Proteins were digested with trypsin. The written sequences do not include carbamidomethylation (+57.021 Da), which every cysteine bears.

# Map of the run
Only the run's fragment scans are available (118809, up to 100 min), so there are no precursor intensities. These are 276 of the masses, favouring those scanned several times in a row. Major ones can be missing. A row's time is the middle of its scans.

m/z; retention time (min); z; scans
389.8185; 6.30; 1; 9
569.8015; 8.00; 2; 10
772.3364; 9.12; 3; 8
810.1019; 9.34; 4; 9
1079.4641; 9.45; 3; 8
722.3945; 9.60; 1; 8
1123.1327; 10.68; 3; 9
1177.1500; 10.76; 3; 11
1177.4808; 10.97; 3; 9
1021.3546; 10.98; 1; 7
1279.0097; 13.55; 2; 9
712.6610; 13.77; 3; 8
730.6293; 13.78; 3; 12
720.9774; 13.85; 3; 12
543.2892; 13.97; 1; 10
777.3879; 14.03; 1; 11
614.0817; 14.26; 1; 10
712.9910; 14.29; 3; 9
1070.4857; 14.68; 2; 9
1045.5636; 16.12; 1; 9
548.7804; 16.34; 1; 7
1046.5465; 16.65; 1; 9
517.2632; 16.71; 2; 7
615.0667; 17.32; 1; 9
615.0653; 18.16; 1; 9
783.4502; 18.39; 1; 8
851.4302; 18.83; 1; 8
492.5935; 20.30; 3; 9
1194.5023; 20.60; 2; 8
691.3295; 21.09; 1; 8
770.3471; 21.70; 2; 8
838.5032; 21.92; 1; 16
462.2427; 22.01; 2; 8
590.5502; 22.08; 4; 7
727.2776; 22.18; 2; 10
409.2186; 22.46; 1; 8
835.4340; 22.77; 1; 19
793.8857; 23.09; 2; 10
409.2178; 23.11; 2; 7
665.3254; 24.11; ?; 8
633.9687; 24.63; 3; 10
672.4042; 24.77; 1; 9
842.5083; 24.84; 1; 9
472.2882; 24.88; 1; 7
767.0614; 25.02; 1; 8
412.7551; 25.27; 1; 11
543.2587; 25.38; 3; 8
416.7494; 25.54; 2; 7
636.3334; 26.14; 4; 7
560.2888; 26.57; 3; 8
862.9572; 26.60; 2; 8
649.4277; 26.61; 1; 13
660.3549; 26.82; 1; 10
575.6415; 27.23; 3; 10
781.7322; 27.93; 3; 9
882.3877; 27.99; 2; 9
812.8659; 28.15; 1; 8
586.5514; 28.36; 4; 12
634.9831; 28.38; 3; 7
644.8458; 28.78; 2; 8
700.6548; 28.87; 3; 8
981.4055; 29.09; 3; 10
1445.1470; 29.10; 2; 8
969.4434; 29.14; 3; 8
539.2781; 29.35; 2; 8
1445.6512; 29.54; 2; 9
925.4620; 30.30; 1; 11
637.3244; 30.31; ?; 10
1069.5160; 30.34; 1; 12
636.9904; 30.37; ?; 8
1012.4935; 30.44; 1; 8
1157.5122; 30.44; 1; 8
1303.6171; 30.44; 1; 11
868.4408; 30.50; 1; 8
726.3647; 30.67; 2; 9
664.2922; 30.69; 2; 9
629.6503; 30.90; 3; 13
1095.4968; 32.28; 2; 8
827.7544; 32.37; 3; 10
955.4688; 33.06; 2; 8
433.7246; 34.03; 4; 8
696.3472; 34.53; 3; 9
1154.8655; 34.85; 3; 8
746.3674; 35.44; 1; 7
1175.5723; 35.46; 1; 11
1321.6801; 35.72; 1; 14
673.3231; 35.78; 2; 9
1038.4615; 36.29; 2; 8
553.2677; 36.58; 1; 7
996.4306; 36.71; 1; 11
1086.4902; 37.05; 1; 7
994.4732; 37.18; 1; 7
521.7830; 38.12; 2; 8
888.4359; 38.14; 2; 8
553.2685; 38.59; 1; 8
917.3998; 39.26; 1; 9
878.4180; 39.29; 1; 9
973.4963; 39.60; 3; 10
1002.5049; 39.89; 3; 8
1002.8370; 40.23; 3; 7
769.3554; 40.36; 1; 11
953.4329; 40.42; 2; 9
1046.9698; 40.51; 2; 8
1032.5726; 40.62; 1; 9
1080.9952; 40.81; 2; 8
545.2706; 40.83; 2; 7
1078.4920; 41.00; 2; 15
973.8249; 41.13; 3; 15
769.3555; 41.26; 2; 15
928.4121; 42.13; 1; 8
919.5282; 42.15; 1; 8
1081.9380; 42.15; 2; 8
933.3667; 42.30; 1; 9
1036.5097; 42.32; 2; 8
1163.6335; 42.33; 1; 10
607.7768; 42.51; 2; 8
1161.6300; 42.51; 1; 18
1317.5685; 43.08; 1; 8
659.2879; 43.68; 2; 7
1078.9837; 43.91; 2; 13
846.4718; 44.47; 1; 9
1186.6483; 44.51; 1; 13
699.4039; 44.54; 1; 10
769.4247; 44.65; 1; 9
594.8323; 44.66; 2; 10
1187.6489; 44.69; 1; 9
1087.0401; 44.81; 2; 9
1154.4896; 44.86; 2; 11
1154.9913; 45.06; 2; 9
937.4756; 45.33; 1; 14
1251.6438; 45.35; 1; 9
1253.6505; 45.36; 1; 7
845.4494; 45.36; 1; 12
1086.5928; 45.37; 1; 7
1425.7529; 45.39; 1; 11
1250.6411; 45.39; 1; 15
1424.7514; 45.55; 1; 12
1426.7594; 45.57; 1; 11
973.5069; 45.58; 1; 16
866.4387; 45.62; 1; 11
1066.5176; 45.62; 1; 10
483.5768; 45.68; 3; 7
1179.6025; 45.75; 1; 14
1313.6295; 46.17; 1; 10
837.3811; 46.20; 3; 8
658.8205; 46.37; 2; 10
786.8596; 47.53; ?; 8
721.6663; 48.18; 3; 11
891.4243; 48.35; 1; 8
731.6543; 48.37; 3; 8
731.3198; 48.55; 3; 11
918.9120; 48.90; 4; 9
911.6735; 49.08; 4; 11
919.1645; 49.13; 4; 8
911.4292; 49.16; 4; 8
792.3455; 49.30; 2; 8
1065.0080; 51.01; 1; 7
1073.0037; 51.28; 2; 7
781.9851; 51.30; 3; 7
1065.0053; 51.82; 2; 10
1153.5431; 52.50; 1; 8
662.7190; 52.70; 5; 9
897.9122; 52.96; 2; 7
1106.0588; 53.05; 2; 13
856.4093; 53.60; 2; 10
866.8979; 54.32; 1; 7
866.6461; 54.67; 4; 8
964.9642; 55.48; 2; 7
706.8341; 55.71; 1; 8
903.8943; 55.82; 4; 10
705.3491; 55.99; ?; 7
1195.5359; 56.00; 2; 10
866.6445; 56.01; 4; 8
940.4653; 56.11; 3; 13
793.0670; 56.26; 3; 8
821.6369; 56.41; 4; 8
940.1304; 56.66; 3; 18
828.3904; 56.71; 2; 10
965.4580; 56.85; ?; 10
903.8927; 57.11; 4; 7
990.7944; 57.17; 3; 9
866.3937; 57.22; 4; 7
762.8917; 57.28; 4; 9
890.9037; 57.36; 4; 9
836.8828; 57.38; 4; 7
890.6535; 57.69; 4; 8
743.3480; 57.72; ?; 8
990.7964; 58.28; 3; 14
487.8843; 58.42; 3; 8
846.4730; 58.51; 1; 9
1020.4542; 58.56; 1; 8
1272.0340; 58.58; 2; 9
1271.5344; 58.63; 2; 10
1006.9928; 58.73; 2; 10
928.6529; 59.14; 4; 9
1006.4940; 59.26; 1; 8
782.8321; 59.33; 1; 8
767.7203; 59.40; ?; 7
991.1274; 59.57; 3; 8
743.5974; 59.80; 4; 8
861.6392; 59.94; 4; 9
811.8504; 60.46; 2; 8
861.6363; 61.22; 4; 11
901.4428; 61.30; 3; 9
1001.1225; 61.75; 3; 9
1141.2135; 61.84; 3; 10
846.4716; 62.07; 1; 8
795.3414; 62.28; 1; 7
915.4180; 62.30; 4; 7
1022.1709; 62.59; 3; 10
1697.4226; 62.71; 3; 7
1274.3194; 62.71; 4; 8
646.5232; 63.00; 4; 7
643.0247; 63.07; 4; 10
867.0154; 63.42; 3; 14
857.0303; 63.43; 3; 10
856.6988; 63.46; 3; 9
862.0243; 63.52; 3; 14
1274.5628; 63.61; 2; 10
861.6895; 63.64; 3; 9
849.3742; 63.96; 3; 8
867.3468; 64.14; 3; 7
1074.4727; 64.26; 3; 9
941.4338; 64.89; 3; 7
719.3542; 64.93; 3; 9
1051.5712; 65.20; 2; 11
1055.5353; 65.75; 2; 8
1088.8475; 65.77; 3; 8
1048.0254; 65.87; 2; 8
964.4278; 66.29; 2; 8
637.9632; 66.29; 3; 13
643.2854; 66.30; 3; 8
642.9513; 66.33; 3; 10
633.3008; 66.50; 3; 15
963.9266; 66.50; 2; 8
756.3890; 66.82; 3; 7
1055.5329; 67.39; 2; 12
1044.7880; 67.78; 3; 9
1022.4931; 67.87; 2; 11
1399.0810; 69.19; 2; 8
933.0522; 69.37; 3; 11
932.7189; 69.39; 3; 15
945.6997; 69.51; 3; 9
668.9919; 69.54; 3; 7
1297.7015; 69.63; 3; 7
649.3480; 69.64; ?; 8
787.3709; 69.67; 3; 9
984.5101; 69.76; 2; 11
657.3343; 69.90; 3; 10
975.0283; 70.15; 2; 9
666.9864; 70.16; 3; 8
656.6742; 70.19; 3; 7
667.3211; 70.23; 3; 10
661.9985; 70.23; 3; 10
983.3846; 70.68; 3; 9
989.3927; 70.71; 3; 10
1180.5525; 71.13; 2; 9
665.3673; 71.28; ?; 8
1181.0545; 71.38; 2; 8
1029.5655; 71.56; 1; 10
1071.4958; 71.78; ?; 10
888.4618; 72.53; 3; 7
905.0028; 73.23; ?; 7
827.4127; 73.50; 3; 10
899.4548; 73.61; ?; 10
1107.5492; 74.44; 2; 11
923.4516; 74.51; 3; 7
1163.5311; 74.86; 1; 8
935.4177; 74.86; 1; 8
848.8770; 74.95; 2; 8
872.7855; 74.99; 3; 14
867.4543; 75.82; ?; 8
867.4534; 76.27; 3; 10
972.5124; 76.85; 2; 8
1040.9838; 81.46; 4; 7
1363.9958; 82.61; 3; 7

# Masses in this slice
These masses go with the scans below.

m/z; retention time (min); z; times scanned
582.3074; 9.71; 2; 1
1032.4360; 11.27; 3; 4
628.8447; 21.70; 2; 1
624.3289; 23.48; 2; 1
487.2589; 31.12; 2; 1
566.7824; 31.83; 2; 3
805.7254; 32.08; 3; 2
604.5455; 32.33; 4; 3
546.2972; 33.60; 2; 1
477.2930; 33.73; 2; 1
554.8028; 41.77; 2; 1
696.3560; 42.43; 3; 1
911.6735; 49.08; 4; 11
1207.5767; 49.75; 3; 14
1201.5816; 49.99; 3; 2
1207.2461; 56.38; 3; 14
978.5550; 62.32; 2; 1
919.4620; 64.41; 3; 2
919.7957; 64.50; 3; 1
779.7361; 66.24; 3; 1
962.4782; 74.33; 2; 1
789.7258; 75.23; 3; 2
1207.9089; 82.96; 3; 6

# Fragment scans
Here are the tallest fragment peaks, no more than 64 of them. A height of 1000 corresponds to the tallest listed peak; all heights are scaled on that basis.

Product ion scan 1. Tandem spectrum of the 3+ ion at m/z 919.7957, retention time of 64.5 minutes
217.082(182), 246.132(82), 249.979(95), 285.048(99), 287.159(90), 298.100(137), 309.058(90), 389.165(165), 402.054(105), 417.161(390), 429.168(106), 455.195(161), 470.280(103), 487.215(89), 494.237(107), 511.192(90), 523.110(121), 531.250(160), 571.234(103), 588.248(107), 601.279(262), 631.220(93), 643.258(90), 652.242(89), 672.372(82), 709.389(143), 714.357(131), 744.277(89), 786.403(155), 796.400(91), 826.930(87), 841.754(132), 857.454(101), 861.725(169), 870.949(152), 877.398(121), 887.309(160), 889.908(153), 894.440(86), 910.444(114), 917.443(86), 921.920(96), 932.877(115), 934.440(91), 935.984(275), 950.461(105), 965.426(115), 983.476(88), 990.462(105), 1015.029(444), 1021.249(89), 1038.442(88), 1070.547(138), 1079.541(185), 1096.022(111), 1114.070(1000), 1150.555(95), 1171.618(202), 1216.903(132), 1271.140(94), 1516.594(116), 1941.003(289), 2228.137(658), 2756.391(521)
Proposed sequence: TDAEIAQSAEVALSELRDPQ(deam)KDVDR (0.20) / TDAEIAQSAEVALSELRDPQKDVDR with an M+1 precursor (0.15) / none of these (0.65)
Interpreted peaks, assuming the first:
217.082: b2
389.165: a4
417.161: b4
487.215: y4-NH3
601.279: b6
786.403: y13++
935.984: y16++
950.461: b18++
990.462: b19-NH3++
1015.029: y18++
1070.547: y19-NH3++
1271.140: y23++
2228.137: y20

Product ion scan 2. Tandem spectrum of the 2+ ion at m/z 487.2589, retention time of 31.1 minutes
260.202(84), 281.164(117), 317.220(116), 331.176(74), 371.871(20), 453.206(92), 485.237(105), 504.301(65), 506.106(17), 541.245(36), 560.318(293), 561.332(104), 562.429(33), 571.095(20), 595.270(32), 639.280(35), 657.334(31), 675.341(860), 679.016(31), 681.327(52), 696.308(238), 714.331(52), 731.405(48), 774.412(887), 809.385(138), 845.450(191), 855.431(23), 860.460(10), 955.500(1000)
Proposed sequence: QAVDGWGLK (0.99)
Interpreted peaks:
260.202: y2
281.164: b3-H2O
317.220: y3
453.206: b5-H2O
560.318: y5
639.280: b6-H2O
657.334: y6-H2O
675.341: y6
696.308: b7-H2O
714.331: b7
774.412: y7
809.385: b8-H2O
845.450: y8

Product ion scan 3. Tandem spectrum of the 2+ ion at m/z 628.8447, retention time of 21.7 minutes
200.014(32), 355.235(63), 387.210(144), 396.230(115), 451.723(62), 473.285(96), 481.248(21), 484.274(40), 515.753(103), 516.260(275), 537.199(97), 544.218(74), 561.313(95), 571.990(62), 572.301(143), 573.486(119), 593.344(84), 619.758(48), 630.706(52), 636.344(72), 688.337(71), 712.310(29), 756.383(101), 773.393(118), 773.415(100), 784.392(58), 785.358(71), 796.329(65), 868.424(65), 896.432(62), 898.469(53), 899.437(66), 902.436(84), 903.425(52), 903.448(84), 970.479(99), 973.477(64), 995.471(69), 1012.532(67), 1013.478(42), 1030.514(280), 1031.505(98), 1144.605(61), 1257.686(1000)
Proposed sequence: IIGAEHYNIAR (0.99)
Interpreted peaks:
355.235: b4
387.210: y6++
451.723: y7++
473.285: y4
484.274: b5
515.753: y9++
572.301: y10++
636.344: y5
756.383: y6-NH3
773.415: y6
784.392: b7
902.436: y7
973.477: y8
1013.478: y9-NH3
1030.514: y9

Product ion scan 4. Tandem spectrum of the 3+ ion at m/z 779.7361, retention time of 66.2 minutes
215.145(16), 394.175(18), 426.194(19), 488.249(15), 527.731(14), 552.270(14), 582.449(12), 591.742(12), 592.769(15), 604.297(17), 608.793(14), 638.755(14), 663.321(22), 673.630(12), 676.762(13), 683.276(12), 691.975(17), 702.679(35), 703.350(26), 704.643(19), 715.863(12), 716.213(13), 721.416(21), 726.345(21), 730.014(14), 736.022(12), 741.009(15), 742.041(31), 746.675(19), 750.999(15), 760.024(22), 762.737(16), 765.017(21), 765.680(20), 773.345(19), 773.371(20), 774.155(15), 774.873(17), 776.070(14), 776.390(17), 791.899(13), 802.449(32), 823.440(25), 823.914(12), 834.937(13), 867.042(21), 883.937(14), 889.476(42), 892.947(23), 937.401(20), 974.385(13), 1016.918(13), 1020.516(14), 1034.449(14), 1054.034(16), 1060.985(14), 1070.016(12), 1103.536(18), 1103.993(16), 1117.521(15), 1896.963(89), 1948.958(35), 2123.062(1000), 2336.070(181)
Proposed sequence: ITPEIN(deam)AHLAQQMSNLPVMTK (0.45) / none of these (0.55)
Interpreted peaks:
715.863: b13-H2O++
742.041: y20+++
802.449: y7
834.937: y15++
883.937: y16-NH3++
889.476: y8
1020.516: y9
1103.536: y20-H2O++
1896.963: y17
2123.062: y19

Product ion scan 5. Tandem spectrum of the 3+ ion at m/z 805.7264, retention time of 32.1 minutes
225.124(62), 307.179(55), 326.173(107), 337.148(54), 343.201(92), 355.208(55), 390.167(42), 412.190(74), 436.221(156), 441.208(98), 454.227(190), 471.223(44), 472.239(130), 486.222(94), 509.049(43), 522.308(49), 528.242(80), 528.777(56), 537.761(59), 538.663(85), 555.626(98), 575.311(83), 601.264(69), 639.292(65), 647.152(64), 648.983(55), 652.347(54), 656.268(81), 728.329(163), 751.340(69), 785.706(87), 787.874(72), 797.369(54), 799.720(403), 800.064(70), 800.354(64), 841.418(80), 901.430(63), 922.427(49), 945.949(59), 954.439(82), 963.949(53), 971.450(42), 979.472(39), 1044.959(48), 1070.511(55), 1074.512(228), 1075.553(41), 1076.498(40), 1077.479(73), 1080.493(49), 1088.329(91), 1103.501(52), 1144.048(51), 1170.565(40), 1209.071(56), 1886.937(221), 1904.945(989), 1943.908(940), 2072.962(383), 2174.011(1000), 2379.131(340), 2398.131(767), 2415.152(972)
Proposed sequence: QLTEPSGNRLDAYEIEASHER (0.90)
Interpreted peaks:
225.124: b2-NH3
326.173: b3-NH3
343.201: b3
454.227: b4-H2O
472.239: b4
639.292: b6-NH3
728.329: y6
787.874: b14++
799.720: prec-H2O+++
841.418: y7
963.949: y17-NH3++
979.472: b18-NH3++
1144.048: y20++
1943.908: y17
2072.962: y18
2174.011: y19
2415.152: prec

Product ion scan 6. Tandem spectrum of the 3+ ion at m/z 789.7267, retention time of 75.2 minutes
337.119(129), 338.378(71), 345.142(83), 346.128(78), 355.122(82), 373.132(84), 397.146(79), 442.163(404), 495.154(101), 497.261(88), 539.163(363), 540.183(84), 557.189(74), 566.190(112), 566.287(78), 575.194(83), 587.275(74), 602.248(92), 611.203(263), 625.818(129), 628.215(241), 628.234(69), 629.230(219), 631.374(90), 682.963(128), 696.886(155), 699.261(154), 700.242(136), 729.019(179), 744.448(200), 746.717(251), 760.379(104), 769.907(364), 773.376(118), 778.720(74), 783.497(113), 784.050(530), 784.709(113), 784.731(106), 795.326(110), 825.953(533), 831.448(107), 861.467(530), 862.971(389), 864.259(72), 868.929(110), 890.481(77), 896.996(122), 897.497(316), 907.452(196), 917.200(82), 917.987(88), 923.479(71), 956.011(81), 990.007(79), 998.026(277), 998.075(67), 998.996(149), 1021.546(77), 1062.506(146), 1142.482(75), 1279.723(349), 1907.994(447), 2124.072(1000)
Proposed sequence: ENESDAAIEEVLDAHLEELIK (0.90)
Interpreted peaks:
345.142: a3
355.122: b3-H2O
373.132: b3
442.163: b4-H2O
557.189: b5-H2O
575.194: b5
628.215: b6-H2O
631.374: y5
699.261: b7-H2O
700.242: b7-NH3
744.448: y6
784.050: prec-NH3+++
825.953: y14++
861.467: y15++
896.996: y16++
998.026: y18++
1279.723: y11
1907.994: y17
2124.072: y19

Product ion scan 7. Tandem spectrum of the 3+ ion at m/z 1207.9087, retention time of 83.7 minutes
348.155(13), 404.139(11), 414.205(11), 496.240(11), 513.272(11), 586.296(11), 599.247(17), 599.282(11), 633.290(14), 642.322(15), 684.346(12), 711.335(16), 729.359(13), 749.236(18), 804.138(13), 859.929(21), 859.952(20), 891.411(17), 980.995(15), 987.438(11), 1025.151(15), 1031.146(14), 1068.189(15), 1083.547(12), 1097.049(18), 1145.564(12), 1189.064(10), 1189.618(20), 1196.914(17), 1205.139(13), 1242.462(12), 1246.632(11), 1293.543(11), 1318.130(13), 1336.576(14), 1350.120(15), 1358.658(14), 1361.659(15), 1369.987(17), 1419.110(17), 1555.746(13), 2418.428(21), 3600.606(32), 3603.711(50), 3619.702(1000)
Proposed sequence: VDN(deam)ALQSGNSQESVTEQDSKDSTYSLSSTLTLSK with an M+1 precursor (0.20) / VDNALQSGNSQ(deam)ESVTEQDSKDSTYSLSSTLTLSK with an M+1 precursor (0.15) / VDNALQ(deam)SGNSQ(deam)ESVTEQDSKDSTYSLSSTLTLSK (0.10) / VDN(deam)ALQSGNSQ(deam)ESVTEQDSKDSTYSLSSTLTLSK (0.05) / none of these (0.50)
Interpreted peaks, assuming the first:
496.240: b5-H2O
642.322: b6
711.335: b7-H2O
980.995: y18++
987.438: b10
1145.564: y21++
1189.064: y22++
1336.576: b25++

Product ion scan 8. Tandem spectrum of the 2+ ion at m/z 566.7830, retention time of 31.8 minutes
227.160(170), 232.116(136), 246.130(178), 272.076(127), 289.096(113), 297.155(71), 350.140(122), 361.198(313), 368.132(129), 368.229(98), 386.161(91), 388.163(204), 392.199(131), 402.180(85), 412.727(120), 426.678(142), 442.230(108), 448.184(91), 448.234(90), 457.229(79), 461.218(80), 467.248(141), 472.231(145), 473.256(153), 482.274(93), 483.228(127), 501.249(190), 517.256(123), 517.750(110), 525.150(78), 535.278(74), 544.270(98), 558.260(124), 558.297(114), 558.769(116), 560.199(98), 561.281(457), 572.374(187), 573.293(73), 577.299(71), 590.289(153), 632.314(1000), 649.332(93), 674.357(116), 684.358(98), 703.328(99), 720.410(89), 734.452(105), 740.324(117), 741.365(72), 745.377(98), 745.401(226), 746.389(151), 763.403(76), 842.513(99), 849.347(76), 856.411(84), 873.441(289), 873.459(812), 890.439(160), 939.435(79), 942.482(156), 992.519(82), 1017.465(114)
Proposed sequence: VCQLAAEWR (0.99)
Interpreted peaks:
361.198: y2
388.163: b3
402.180: int. CQL
472.231: y3-H2O
473.256: a4
501.249: b4
517.256: y8++
561.281: y4
632.314: y5
745.401: y6
873.459: y7

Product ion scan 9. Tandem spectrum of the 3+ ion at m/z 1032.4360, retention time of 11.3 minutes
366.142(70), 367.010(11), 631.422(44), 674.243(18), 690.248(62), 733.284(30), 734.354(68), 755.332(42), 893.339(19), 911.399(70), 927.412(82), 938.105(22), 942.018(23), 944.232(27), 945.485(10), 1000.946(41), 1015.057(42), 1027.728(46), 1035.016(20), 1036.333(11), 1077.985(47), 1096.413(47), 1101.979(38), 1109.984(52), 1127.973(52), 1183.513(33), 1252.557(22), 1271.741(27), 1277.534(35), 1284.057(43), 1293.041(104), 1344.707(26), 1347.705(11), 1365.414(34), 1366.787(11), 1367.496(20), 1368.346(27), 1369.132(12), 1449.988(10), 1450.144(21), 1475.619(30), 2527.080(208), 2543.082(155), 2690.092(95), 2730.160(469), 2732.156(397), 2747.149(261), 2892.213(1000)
Proposed sequence: no peptide assigned

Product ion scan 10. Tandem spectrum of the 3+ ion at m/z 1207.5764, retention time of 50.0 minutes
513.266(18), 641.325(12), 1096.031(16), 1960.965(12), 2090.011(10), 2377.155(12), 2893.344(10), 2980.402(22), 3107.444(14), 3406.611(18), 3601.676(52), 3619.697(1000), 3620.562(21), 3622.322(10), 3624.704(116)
Proposed sequence: VDNALQSGNSQESVTEQDSKDSTYSLSSTLTLSK with an M+1 precursor (0.30) / VDNALQSGN(deam)SQESVTEQDSKDSTYSLSSTLTLSK (0.20) / VDNALQSGNSQ(deam)ESVTEQDSKDSTYSLSSTLTLSK (0.05) / none of these (0.45)
Interpreted peaks, assuming the first:
513.266: b5
641.325: b6
1096.031: y20++
1960.965: y18
2090.011: y19
2377.155: y22
3107.444: y29
3619.697: prec

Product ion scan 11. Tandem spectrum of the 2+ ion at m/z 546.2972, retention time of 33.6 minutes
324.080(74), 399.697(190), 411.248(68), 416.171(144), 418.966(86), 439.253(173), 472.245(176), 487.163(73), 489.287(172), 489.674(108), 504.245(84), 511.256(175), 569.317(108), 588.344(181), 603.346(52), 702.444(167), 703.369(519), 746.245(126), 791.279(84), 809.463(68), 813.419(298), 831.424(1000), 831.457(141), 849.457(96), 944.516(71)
Proposed sequence: FLQDVNSLR (0.99)
Interpreted peaks:
472.245: y4-NH3
489.287: y4
504.245: b4
588.344: y5
703.369: y6
813.419: y7-H2O
831.424: y7
944.516: y8

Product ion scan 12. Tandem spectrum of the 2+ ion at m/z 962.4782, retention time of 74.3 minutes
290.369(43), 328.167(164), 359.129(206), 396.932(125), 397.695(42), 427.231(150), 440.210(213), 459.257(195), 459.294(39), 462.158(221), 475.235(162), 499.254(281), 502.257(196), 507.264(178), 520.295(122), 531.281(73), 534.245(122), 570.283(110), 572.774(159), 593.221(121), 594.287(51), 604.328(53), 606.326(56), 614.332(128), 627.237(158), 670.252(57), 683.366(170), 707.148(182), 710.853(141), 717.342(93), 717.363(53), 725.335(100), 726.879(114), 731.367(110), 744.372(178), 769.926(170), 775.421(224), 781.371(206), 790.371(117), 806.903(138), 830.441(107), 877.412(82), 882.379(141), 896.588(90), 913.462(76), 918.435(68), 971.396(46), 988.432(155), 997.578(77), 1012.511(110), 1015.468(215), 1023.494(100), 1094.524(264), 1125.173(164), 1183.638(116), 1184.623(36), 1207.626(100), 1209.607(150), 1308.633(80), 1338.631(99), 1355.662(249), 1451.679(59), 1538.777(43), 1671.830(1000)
Proposed sequence: ADQALAFLAGANSIFDGDK (0.90)
Interpreted peaks:
499.254: b5
570.283: b6
717.363: b7
781.371: y7
830.441: b8
877.412: y8-H2O
918.435: y18-NH3++
1012.511: b11-NH3
1023.494: y10
1094.524: y11
1538.777: y15

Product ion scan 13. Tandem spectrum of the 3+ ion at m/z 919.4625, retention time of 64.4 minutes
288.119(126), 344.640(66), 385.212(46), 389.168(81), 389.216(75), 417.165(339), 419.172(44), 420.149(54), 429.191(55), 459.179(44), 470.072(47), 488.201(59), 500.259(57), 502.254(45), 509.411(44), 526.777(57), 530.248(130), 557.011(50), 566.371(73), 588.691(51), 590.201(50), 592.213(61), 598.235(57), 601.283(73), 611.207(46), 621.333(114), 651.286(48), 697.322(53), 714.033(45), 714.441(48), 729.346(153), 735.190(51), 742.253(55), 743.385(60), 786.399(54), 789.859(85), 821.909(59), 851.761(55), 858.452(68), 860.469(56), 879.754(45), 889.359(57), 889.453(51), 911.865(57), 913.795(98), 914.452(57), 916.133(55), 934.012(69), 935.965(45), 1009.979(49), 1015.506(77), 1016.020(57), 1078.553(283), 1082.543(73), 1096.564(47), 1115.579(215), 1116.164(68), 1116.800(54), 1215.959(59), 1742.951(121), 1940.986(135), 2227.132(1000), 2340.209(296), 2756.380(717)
Proposed sequence: TDAEIAQSAEVALSELRDPQKDVDR (0.90)
Interpreted peaks:
288.119: b3
389.168: a4
389.216: y3
417.165: b4
502.254: a5
530.248: b5
601.283: b6
621.333: y10++
729.346: b7
913.795: prec-NH3+++
1078.553: y19++
1940.986: y17
2227.132: y20
2340.209: y21
2756.380: prec

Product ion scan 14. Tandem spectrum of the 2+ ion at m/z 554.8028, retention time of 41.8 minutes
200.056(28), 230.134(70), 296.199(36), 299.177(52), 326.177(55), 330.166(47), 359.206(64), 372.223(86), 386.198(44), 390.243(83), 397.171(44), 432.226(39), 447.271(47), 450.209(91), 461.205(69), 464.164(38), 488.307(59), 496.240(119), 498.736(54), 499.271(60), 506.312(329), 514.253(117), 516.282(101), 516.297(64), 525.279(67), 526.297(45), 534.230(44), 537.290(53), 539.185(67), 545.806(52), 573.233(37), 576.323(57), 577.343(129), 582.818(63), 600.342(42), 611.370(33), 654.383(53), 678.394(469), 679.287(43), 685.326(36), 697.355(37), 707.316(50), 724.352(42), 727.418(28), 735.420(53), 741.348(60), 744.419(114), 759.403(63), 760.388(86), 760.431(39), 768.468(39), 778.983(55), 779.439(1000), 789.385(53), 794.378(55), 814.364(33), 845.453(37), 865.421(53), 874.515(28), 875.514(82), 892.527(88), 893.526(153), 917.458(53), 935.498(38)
Proposed sequence: SELTTAFIAR (0.99)
Interpreted peaks:
330.166: b3
506.312: y4
514.253: b5-H2O
545.806: prec-H2O++
577.343: y5
678.394: y6
779.439: y7
845.453: b8-H2O
874.515: y8-H2O
892.527: y8

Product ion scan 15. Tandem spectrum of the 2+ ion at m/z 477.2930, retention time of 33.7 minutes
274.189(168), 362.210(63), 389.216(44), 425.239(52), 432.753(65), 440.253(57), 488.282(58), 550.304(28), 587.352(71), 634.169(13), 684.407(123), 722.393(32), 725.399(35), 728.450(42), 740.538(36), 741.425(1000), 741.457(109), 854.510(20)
Proposed sequence: VIGPVVDVR (0.99)
Interpreted peaks:
274.189: y2
362.210: y7-H2O++
389.216: y3
488.282: y4
587.352: y5
684.407: y6
741.425: y7
854.510: y8

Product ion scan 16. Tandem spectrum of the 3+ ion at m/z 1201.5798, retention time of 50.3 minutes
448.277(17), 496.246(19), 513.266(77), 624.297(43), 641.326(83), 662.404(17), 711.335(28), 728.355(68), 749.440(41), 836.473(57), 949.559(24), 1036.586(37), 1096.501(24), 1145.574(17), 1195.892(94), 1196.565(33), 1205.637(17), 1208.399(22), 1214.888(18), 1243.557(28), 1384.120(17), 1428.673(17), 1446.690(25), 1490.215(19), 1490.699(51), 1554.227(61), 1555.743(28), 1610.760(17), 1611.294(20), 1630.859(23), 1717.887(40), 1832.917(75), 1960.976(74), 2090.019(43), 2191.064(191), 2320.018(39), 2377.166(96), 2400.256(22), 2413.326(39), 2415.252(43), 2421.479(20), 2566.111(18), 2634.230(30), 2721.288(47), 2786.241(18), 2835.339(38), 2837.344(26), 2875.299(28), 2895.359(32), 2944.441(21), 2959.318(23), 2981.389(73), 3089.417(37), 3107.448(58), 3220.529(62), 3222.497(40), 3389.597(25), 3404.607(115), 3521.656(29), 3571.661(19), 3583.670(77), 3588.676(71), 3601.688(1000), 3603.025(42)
Proposed sequence: VDN(-nh3)ALQSGNSQESVTEQDSKDSTYSLSSTLTLSK (0.70) / none of these (0.30)
Interpreted peaks:
448.277: y4
496.246: b5
624.297: b6
662.404: y6
711.335: b7
749.440: y7
836.473: y8
949.559: y9
1036.586: y10
1145.574: y21++
1195.892: prec-NH3+++
1384.120: b26++
1446.690: y27++
1490.215: y28++
1554.227: y29++
1610.760: y30++
1630.859: y15
1717.887: y16
1832.917: y17
1960.976: y18
2090.019: y19
2191.064: y20
2377.166: y22
2634.230: y24
2721.288: y25
2835.339: y26
2875.299: y27-NH3
3089.417: y29-H2O
3107.448: y29
3220.529: y30

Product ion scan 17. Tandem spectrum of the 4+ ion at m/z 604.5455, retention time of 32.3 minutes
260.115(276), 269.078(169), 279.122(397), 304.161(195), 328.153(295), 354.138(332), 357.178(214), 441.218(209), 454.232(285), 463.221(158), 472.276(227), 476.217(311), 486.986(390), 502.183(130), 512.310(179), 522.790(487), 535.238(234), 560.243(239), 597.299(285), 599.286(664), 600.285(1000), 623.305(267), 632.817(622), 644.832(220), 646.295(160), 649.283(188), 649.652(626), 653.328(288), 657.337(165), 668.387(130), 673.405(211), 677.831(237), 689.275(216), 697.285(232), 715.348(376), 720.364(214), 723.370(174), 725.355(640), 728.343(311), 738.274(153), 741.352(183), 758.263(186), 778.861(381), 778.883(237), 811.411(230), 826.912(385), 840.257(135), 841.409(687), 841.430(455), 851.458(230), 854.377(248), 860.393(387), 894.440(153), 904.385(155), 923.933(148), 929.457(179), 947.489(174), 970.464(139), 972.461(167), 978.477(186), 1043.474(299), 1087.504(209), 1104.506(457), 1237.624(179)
Proposed sequence: QLTEPSGNRLDAYEIEASHER (0.90)
Interpreted peaks:
304.161: y2
354.138: int. SHE
441.218: y3
454.232: b4-H2O
535.238: int. YEIE
597.299: b11-H2O++
599.286: y5
600.285: prec-NH3++++
632.817: b12-H2O++
778.861: b14-H2O++
841.409: y7
923.933: y16++
970.464: y8
972.461: y17++
1087.504: y19++

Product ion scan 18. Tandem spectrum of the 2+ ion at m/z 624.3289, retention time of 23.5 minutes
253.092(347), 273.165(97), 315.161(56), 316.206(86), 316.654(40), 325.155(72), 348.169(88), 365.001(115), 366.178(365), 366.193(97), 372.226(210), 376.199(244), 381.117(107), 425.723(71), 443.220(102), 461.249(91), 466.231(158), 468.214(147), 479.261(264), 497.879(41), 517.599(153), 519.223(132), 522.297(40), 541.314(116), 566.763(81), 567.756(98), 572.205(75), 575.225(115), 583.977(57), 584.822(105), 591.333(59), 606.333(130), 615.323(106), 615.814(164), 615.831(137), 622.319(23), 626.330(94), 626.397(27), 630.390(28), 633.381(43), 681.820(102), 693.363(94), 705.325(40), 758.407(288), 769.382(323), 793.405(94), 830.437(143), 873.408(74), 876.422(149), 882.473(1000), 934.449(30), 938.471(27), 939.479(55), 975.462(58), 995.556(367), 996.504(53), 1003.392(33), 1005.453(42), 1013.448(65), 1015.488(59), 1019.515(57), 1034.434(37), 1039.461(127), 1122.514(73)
Proposed sequence: DHIIYYAGPAK (0.99)
Interpreted peaks:
253.092: b2
348.169: b3-H2O
366.178: b3
372.226: y4
461.249: b4-H2O
479.261: b4
606.333: y6
615.323: prec-H2O++
615.814: prec-NH3++
769.382: y7
876.422: b7
882.473: y8
995.556: y9

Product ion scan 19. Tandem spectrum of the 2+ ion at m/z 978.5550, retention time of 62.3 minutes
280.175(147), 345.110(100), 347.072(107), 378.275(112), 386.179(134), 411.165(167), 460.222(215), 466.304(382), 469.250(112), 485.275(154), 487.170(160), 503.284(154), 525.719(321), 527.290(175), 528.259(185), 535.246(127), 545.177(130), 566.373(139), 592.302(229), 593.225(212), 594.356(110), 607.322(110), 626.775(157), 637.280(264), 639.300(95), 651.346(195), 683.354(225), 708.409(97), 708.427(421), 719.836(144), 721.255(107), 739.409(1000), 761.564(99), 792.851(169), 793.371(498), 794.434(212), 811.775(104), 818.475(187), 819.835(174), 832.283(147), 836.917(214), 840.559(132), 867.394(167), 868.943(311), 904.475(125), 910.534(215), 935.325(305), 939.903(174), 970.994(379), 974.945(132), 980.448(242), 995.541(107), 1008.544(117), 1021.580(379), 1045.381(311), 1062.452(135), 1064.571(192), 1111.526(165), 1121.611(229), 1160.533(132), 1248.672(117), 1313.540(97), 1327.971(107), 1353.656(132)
Proposed sequence: PLVGVLEGAGQPVPPELQR (0.45) / none of these (0.55)
Interpreted peaks:
466.304: b5
527.290: y4-H2O
708.427: b7
739.409: y6
818.475: b9-H2O
1021.580: b11
1248.672: y12

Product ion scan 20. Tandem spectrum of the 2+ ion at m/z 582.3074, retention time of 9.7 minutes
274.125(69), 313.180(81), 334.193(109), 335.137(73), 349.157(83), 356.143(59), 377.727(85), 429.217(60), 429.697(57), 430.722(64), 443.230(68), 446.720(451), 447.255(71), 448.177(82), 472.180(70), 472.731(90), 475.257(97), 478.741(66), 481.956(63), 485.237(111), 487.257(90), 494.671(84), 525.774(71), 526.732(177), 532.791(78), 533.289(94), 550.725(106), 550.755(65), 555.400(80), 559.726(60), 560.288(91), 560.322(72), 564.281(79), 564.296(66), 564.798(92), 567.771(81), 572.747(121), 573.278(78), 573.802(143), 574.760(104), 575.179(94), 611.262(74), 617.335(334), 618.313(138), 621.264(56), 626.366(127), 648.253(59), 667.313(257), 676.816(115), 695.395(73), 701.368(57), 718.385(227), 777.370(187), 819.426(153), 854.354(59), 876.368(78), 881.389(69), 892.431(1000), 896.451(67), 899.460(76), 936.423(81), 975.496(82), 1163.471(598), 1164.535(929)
Proposed sequence: ATATTTAAAAGTR (0.90)
Interpreted peaks:
475.257: y5
487.257: y11-H2O++
573.802: prec-NH3++
617.335: y7
618.313: b7
701.368: y8-NH3
718.385: y8
819.426: y9

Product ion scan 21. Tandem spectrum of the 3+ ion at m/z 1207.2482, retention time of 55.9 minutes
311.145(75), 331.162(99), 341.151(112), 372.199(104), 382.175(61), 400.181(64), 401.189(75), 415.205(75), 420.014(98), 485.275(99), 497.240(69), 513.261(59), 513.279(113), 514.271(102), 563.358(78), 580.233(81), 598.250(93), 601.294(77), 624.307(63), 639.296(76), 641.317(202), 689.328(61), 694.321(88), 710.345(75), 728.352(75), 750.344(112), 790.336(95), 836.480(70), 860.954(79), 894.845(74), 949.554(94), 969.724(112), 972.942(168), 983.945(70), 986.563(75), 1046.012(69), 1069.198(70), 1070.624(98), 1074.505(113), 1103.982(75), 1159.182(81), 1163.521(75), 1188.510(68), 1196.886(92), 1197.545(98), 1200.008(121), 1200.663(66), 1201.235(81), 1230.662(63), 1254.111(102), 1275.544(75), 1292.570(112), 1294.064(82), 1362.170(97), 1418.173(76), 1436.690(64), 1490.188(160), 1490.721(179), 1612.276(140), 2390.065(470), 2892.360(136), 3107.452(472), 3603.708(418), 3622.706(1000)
Proposed sequence: VDNALQSGNSQESVTEQDSKDSTYSLSSTLTLSK (0.60) / none of these (0.40)
Interpreted peaks:
331.162: int. DSK
382.175: b4-H2O
400.181: b4
513.261: b5
624.307: b6-NH3
641.317: b6
710.345: b7-H2O
728.352: b7
836.480: y8
949.554: y9
1201.235: prec-H2O+++
1292.570: b24++
1418.173: y26++
1490.188: y28++
2892.360: y27
3107.452: y29

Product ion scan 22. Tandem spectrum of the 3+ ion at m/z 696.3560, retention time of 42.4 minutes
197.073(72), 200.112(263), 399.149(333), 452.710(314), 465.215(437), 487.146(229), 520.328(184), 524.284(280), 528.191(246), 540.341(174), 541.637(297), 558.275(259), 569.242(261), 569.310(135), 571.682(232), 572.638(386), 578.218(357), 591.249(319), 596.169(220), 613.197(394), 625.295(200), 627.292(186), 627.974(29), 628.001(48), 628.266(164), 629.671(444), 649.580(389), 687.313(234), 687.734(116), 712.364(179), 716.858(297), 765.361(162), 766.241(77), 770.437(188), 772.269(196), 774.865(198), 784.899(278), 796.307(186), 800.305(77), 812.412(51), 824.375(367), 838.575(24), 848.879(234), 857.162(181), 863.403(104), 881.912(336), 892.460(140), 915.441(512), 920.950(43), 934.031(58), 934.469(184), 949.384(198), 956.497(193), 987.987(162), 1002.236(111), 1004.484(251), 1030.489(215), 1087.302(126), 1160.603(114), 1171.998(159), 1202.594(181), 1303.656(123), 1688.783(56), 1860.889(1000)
Proposed sequence: LLVDVDESTLSPEEQKER (0.30) / none of these (0.70)
Interpreted peaks:
540.341: b5
716.858: y12++
765.361: y13-H2O++
892.460: b16++
915.441: y7
1303.656: y11
1860.889: y16

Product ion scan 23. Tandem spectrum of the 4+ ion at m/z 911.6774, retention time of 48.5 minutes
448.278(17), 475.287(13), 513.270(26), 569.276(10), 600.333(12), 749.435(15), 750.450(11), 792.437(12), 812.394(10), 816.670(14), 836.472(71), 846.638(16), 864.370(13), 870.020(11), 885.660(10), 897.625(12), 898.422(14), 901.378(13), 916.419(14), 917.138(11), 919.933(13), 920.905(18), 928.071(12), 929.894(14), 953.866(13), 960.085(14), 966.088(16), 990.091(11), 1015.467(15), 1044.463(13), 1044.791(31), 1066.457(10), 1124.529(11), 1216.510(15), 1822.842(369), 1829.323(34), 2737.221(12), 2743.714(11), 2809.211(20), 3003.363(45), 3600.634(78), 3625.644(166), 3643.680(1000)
Proposed sequence: VDNALQSGNSQESVTEQDSKDSTYSLSSTLTLSK + an aluminium ion in place of three protons (+23.958 Da) (site open) (0.40) / none of these (0.60)
Interpreted peaks:
448.278: y4
475.287: y9++
513.270: b5
600.333: y11++
749.435: y7
836.472: y8
919.933: y17-H2O++
1044.463: y29+++
1044.791: y29+++ 13C
3003.363: y28
3643.680: prec

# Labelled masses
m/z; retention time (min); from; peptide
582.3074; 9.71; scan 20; ATATTTAAAAGTR
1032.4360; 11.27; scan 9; unassigned
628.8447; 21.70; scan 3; IIGAEHYNIAR
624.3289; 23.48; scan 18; DHIIYYAGPAK
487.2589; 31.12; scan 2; QAVDGWGLK
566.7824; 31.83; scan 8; VCQLAAEWR
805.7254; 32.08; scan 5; QLTEPSGNRLDAYEIEASHER
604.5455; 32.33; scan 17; QLTEPSGNRLDAYEIEASHER
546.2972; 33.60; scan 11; FLQDVNSLR
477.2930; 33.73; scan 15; VIGPVVDVR
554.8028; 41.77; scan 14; SELTTAFIAR
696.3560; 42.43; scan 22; LLVDVDESTLSPEEQKER (only a guess)
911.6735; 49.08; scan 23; VDNALQSGNSQESVTEQDSKDSTYSLSSTLTLSK, carrying an aluminium ion in place of three protons (+23.958 Da) at an undetermined site (only a guess)
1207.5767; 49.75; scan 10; VDNALQSGNSQESVTEQDSKDSTYSLSSTLTLSK with an M+1 precursor (only a guess)
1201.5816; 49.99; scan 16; VDN(-nh3)ALQSGNSQESVTEQDSKDSTYSLSSTLTLSK (uncertain)
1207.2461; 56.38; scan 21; VDNALQSGNSQESVTEQDSKDSTYSLSSTLTLSK (uncertain)
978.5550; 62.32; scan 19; PLVGVLEGAGQPVPPELQR (only a guess)
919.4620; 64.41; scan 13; TDAEIAQSAEVALSELRDPQKDVDR
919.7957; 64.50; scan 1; TDAEIAQSAEVALSELRDPQ(deam)KDVDR (only a guess)
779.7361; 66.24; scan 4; ITPEIN(deam)AHLAQQMSNLPVMTK (only a guess)
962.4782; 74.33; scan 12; ADQALAFLAGANSIFDGDK
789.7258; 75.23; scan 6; ENESDAAIEEVLDAHLEELIK
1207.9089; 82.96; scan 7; VDN(deam)ALQSGNSQESVTEQDSKDSTYSLSSTLTLSK with an M+1 precursor (only a guess)